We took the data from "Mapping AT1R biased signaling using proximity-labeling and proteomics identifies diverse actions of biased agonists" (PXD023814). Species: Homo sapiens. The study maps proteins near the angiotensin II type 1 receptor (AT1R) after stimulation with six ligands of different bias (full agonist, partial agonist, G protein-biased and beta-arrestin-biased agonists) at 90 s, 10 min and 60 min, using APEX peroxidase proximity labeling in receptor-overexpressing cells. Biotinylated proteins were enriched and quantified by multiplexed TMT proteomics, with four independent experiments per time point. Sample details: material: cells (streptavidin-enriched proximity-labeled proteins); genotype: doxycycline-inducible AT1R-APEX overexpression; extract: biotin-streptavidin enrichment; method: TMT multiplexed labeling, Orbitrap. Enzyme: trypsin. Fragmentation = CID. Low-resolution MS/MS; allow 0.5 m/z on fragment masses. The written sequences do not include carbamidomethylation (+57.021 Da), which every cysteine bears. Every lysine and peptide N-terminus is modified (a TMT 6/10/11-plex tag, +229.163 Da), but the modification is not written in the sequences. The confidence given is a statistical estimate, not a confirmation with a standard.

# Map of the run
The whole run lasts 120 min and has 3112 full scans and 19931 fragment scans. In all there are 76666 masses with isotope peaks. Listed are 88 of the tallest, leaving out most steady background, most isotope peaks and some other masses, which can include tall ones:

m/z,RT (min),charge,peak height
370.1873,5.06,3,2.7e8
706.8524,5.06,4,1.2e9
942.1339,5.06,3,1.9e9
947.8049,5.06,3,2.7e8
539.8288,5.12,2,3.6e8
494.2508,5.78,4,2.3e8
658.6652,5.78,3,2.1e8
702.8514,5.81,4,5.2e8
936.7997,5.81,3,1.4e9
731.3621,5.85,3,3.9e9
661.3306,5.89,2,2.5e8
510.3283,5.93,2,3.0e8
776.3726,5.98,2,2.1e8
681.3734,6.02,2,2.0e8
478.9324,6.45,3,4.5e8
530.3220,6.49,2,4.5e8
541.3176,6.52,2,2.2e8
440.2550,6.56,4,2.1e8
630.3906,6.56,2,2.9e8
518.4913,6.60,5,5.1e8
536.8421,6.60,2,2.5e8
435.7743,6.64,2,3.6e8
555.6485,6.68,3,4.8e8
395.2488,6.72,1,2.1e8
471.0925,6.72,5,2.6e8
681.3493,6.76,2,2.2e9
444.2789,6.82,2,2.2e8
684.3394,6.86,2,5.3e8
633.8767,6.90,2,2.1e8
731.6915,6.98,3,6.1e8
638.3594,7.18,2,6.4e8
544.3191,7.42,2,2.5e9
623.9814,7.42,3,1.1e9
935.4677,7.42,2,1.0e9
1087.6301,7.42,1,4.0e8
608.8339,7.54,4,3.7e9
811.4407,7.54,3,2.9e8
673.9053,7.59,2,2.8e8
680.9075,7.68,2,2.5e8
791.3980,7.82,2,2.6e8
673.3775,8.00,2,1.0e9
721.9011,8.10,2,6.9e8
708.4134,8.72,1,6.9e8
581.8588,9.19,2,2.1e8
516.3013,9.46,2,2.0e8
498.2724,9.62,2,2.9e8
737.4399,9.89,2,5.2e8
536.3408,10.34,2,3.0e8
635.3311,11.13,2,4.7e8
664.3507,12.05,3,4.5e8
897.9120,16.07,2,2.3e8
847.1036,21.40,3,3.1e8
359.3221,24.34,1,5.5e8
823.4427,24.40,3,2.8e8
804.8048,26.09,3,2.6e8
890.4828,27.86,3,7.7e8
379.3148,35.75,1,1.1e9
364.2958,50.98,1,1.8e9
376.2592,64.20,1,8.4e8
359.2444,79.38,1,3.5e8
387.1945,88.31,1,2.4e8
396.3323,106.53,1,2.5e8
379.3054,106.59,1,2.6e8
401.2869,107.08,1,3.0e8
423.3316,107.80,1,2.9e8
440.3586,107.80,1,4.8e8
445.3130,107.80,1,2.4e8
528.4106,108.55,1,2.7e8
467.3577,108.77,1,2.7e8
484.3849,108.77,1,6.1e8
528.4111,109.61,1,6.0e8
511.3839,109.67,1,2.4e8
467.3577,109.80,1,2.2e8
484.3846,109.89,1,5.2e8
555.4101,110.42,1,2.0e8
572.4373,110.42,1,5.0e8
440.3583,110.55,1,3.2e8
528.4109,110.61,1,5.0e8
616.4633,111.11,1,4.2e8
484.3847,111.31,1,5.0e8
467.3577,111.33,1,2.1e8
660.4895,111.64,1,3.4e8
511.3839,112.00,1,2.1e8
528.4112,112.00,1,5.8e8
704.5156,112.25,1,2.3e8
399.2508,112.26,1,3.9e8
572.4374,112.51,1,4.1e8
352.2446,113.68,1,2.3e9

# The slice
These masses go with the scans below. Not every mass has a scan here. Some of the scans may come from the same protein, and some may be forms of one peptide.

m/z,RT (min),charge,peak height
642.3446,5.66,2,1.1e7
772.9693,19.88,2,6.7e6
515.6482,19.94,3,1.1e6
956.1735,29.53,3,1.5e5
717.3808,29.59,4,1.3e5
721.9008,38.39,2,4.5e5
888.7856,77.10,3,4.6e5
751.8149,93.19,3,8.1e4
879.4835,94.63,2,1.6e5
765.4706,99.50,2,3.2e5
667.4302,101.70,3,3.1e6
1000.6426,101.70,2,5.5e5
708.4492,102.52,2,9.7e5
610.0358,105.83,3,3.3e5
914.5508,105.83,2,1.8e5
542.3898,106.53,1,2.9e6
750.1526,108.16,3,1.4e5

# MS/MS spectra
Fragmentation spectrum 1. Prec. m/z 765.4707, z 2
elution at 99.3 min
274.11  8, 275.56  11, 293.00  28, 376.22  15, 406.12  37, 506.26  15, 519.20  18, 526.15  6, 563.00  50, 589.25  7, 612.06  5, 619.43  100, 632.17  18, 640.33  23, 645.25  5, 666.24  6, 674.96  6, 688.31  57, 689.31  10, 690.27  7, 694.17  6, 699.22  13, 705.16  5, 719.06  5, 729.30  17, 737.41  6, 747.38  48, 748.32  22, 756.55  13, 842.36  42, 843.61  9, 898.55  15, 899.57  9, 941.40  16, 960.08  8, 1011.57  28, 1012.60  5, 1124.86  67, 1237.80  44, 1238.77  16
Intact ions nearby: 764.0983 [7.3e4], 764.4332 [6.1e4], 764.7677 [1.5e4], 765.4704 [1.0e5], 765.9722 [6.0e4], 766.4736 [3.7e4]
Proposed peptide: LVFVPLLLLCN (0.99)
Source protein: Equilibrative nucleoside transporter 1 (SLC29A1, Q99808)
Ions assigned: {"1124.86": "b8", "688.31": "b4", "1237.80": "b9", "842.36": "y7", "406.12": "y3", "1011.57": "b7", "293.00": "y2", "632.17": "y5", "519.20": "y4", "1238.77": "b9 13C", "941.40": "y8", "898.55": "b6", "756.55": "precursor-H2O++", "689.31": "b4 13C", "899.57": "b6 13C", "589.25": "b3", "1012.60": "b7 13C"}

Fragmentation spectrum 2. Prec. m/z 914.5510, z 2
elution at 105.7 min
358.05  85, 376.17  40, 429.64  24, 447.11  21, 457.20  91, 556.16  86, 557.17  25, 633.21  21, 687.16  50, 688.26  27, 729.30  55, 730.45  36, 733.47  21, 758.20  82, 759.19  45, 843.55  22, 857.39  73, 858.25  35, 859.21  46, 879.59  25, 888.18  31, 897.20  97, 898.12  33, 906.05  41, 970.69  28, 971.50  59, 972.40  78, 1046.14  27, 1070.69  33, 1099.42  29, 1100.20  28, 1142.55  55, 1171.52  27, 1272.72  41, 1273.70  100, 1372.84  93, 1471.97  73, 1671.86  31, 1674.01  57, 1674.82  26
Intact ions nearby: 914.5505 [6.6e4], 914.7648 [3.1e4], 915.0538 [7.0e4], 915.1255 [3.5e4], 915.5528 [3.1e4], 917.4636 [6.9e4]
Proposed peptide: QVVMAVLEALTGVLR (0.99)
Source protein: Importin-4 (IPO4, Q8TEX9)
Ions assigned: {"457.20": "b2", "556.16": "b3", "358.05": "b1", "758.20": "b5", "857.39": "b6", "971.50": "y9", "729.30": "y7", "687.16": "b4", "759.19": "b5 13C", "1272.72": "y12", "1070.69": "y10", "1099.42": "b8", "970.69": "b7", "688.26": "b4 13C", "557.17": "b3 13C", "429.64": "y8++"}

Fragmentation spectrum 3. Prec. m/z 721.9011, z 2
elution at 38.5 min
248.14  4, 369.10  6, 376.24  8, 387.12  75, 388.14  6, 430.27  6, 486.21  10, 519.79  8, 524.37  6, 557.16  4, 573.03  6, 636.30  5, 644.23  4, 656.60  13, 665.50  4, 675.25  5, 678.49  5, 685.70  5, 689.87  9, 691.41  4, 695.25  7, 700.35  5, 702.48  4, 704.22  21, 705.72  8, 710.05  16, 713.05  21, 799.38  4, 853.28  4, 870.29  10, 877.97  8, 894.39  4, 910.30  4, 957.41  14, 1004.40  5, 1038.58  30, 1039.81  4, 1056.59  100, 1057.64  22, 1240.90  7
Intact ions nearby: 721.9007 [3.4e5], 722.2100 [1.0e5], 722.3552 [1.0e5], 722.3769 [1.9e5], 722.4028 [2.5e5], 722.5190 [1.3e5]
Proposed peptide: DLDLLASVPSPS (0.99)
Source protein: Stromal membrane-associated protein 2 (SMAP2, Q8WU79)
Ions assigned: {"1056.59": "b8", "387.12": "y4", "1038.58": "b8-H2O", "1057.64": "b8 13C", "713.05": "precursor-H2O++", "957.41": "b7", "870.29": "y9 or b6", "486.21": "y5", "430.27": "a2", "388.14": "y4 13C", "369.10": "y4-H2O", "799.38": "b5", "644.23": "y7"}

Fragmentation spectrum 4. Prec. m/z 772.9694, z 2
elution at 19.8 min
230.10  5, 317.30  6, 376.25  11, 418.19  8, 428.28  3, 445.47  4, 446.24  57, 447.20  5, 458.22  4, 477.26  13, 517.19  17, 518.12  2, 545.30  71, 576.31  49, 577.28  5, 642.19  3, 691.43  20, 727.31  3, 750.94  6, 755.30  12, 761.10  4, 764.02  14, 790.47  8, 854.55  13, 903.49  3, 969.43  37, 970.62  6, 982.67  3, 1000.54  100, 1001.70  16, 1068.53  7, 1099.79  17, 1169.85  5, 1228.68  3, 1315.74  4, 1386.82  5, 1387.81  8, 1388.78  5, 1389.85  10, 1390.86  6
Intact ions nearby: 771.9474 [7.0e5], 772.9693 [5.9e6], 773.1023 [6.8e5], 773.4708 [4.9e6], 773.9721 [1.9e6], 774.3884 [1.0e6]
Proposed peptide: SEVPLVDVTK (0.99)
Source protein: Unconventional myosin-Ib (MYO1B, O43795)
Ions assigned: {"1000.54": "y7", "545.30": "b3", "446.24": "b2", "576.31": "y3", "969.43": "b7", "691.43": "y4", "517.19": "a3", "1099.79": "y8", "1001.70": "y7 13C", "764.02": "precursor-H2O++", "477.26": "y2", "854.55": "b6", "755.30": "b5", "376.25": "y1", "418.19": "a2", "790.47": "y5", "1068.53": "b8", "970.62": "b7 13C", "317.30": "b1", "447.20": "b2 13C", "577.28": "y3 13C", "1169.85": "b9", "428.28": "b2-H2O", "903.49": "y6", "1228.68": "y9", "982.67": "y7-H2O", "642.19": "b4"}

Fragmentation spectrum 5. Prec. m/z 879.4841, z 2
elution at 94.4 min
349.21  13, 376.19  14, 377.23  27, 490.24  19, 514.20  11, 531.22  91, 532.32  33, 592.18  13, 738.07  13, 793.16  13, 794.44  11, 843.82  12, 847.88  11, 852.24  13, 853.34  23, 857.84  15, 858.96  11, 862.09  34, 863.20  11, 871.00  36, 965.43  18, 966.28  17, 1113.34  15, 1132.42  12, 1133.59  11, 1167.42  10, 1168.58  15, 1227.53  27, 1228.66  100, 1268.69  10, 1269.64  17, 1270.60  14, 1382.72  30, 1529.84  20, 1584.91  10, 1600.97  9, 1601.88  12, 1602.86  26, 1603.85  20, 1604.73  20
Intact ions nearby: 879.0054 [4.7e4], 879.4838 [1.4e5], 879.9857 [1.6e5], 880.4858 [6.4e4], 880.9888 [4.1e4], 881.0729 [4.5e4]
Proposed peptide: FLTFNIFDWLGR (0.99)
Source protein: Equilibrative nucleoside transporter 1 (SLC29A1, Q99808)
Ions assigned: {"531.22": "y4", "532.32": "y4 13C", "1227.53": "b8", "377.23": "b1", "490.24": "b2", "965.43": "b6", "852.24": "b5", "793.16": "y6", "349.21": "a1", "514.20": "y4-NH3", "1268.69": "y10", "1167.42": "y9"}

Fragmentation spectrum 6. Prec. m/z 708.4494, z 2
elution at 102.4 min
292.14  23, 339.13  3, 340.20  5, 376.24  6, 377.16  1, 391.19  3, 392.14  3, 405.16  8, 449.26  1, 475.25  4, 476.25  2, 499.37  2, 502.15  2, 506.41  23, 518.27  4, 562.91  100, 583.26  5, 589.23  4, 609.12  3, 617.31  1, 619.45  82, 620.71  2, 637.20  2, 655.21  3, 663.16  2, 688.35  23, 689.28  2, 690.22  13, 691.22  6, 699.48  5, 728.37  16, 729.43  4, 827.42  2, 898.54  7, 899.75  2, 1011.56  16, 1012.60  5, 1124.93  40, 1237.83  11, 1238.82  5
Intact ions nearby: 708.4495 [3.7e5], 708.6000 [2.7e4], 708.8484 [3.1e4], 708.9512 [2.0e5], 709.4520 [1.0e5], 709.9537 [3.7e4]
Compared with scan 1, the neutral mass is about 114.04 Da lighter. Shared peaks include that scan's b3, b4, b6, b7 and b9. Shifted by that mass: that scan's y3 to 292.14 (y2 here), y4 to 405.16 (y3 here), y5 to 518.27 (y4 here), y7 to 728.37 (y6 here), y8 to 827.42 (y7 here).
Proposed peptide: LVFVPLLLLC (0.99)
Source protein: Equilibrative nucleoside transporter 1 (SLC29A1, Q99808)
Ions assigned: {"292.14": "y2", "688.35": "b4", "728.37": "y6", "1011.56": "b7", "1237.83": "b9", "405.16": "y3", "898.54": "b6", "1238.82": "b9 13C", "1012.60": "b7 13C", "699.48": "precursor-H2O++", "518.27": "y4", "729.43": "y6 13C", "589.23": "b3", "689.28": "b4 13C", "827.42": "y7"}

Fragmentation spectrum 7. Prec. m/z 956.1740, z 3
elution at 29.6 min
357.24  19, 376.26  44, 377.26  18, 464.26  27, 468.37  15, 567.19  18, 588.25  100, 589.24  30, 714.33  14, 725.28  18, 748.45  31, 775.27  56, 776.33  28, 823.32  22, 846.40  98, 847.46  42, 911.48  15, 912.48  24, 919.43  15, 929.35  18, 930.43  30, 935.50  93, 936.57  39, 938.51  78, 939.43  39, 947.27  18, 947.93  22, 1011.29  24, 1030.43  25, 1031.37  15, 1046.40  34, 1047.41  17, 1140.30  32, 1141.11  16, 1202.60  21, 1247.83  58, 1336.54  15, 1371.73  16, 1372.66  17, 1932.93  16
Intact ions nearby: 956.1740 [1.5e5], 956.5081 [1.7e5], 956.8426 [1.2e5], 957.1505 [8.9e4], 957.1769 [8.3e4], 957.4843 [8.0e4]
Proposed peptide: YAPTIAPSPEDGFEVQPLHPDK (0.90)
Source protein: Sodium- and chloride-dependent glycine transporter 1 (SLC6A9, P48067)
Ions assigned: {"588.25": "y3", "846.40": "b6", "935.50": "y6", "775.27": "b5", "376.26": "y1", "847.46": "b6 13C", "936.57": "y6 13C", "1046.40": "y17++", "1140.30": "b19++", "748.45": "y11++", "589.24": "y3 13C", "776.33": "b5 13C", "464.26": "b2", "1030.43": "b8", "1011.29": "y16++", "1202.60": "y20++", "725.28": "y4", "1372.66": "b11 13C", "1371.73": "b11", "1031.37": "b8 13C", "468.37": "y6++", "919.43": "y14++"}

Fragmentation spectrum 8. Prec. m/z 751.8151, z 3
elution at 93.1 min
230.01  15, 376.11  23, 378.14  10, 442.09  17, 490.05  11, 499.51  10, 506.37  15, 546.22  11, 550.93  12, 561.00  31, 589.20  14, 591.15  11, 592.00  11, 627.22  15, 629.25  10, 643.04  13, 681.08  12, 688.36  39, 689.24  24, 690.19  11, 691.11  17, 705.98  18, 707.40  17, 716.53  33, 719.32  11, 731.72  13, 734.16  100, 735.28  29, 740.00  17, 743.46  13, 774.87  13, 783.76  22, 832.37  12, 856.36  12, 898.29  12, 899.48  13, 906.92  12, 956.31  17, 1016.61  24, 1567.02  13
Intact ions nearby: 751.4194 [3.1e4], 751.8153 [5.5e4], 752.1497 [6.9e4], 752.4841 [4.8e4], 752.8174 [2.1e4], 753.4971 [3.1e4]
Compared with scan 1, the neutral mass is about 723.50 Da heavier. Shared peaks include scan 1's b3, b4 and b6. Shifted by that mass: scan 1's y2 to 1016.61 (y6 here).
Proposed peptide: LVFVPLLLLCNIKPR (0.99)
Source protein: Equilibrative nucleoside transporter 1 (SLC29A1, Q99808)
Ions assigned: {"688.36": "b4", "561.00": "a3", "1016.61": "y6", "783.76": "y11++", "956.31": "y14++", "442.09": "b2", "506.37": "b7++", "589.20": "b3", "898.29": "b6", "856.36": "y5", "906.92": "y13++", "629.25": "y3"}

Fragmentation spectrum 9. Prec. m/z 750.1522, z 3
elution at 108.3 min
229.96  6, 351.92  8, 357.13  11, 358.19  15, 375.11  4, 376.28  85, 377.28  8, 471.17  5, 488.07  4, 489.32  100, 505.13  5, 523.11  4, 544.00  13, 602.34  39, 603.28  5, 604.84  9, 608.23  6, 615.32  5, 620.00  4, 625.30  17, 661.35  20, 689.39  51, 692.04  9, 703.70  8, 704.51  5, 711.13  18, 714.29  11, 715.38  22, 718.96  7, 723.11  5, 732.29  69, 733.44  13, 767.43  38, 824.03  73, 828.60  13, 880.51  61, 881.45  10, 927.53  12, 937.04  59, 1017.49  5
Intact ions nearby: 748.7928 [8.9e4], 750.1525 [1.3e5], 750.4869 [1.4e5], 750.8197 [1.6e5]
Proposed peptide: LTGDLSHLAAIVILLLK (0.90)
Source protein: ER lumen protein-retaining receptor 2 (KDELR2, P33947)
Ions assigned: {"489.32": "y2", "376.28": "y1", "824.03": "b14++", "880.51": "b15++", "937.04": "b16++", "602.34": "y3", "767.43": "b13++", "715.38": "y4", "661.35": "b11++", "711.13": "b12++", "358.19": "y1-H2O or y4++", "828.60": "y5", "927.53": "y6", "604.84": "b10++", "377.28": "y1 13C", "471.17": "y2-H2O", "603.28": "y3 13C"}

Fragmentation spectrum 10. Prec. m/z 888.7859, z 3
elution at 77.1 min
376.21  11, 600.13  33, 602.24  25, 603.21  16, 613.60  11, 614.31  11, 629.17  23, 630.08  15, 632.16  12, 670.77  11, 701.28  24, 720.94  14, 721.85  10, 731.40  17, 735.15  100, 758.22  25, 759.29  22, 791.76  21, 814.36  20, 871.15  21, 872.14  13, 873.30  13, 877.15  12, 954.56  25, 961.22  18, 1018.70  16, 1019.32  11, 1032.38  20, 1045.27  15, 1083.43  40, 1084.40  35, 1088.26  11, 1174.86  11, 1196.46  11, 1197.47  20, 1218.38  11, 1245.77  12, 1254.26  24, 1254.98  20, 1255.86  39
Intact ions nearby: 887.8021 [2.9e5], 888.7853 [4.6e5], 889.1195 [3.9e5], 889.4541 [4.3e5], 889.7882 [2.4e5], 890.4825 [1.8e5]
Proposed peptide: SGVEVLFNELEIPVEEYSFGR + a sodium ion in place of a proton (+21.982 Da) (site open) (0.40) or other (0.60)
Source protein: Unconventional myosin-Ib (MYO1B, O43795), if the peptide is right
Ions assigned: {"735.15": "b11++", "1083.43": "y9", "1084.40": "y9 13C", "758.22": "y6", "602.24": "b4", "701.28": "b5", "629.17": "y5", "1032.38": "y17++", "814.36": "b6", "1018.70": "b16++", "1245.77": "b20++", "1196.46": "y10", "1174.86": "y20++", "670.77": "b10++"}

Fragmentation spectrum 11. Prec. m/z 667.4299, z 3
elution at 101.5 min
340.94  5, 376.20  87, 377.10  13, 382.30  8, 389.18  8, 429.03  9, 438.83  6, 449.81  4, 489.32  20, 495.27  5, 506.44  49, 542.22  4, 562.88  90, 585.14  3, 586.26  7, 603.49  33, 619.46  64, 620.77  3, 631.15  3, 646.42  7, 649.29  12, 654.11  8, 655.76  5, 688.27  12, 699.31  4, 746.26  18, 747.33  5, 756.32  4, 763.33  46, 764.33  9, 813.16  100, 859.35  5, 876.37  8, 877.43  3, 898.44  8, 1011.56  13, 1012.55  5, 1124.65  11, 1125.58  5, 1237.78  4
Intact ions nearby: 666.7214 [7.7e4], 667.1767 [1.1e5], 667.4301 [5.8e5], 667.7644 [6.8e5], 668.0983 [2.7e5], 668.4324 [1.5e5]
Against scan 8, this peptide measures about 253.16 Da lighter. The peaks in common include scan 8's b4, b6 and b7++. Moved by the same mass: scan 8's y3 to 376.20 (y1 here), y5 to 603.49 (y3 here), y6 to 763.33 (y4 here).
Proposed peptide: LVFVPLLLLCNIK (0.99)
Source protein: Equilibrative nucleoside transporter 1 (SLC29A1, Q99808)
Ions assigned: {"813.16": "b12++", "562.88": "b8++", "376.20": "y1", "619.46": "b9++", "506.44": "b7++", "763.33": "y4", "603.49": "y3", "489.32": "y2", "746.26": "y4-NH3", "1011.56": "b7", "377.10": "y1 13C", "688.27": "b4", "1124.65": "b8", "764.33": "y4 13C", "876.37": "y5", "382.30": "y4++", "898.44": "b6", "586.26": "y3-NH3", "438.83": "y5++", "859.35": "y5-NH3", "1125.58": "b8 13C", "495.27": "y6++", "1012.55": "b7 13C", "1237.78": "b9", "699.31": "b10++", "756.32": "b11++", "449.81": "b6++", "877.43": "y5 13C"}

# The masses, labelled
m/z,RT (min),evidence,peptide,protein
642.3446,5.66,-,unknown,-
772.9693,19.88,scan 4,SEVPLVDVTK,MYO1B
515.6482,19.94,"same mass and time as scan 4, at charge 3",SEVPLVDVTK,MYO1B
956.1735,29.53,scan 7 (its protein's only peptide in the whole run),YAPTIAPSPEDGFEVQPLHPDK,SLC6A9 (rests on one peptide)
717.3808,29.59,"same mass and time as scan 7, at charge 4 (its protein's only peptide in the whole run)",YAPTIAPSPEDGFEVQPLHPDK,SLC6A9 (rests on one peptide)
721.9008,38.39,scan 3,DLDLLASVPSPS,SMAP2
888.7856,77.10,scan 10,SGVEVLFNELEIPVEEYSFGR with a sodium ion in place of a proton (+21.982 Da) (unlocalised) (only a guess),"MYO1B, if the peptide is right"
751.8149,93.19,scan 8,LVFVPLLLLCNIKPR,SLC29A1
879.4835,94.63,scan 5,FLTFNIFDWLGR,SLC29A1
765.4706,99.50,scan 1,LVFVPLLLLCN,SLC29A1
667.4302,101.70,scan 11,LVFVPLLLLCNIK,SLC29A1
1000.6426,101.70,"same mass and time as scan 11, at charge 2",LVFVPLLLLCNIK,SLC29A1
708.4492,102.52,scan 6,LVFVPLLLLC,SLC29A1
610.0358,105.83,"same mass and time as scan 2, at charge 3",QVVMAVLEALTGVLR,IPO4
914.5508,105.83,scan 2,QVVMAVLEALTGVLR,IPO4
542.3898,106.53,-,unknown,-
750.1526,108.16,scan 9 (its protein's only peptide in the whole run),LTGDLSHLAAIVILLLK,KDELR2 (rests on one peptide)

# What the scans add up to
- Scans 1, 5, 6, 8 and 11: 5 peptides of Equilibrative nucleoside transporter 1 (SLC29A1, Q99808). These scans cover residues 334-345 and 369-383 of its 456 residues.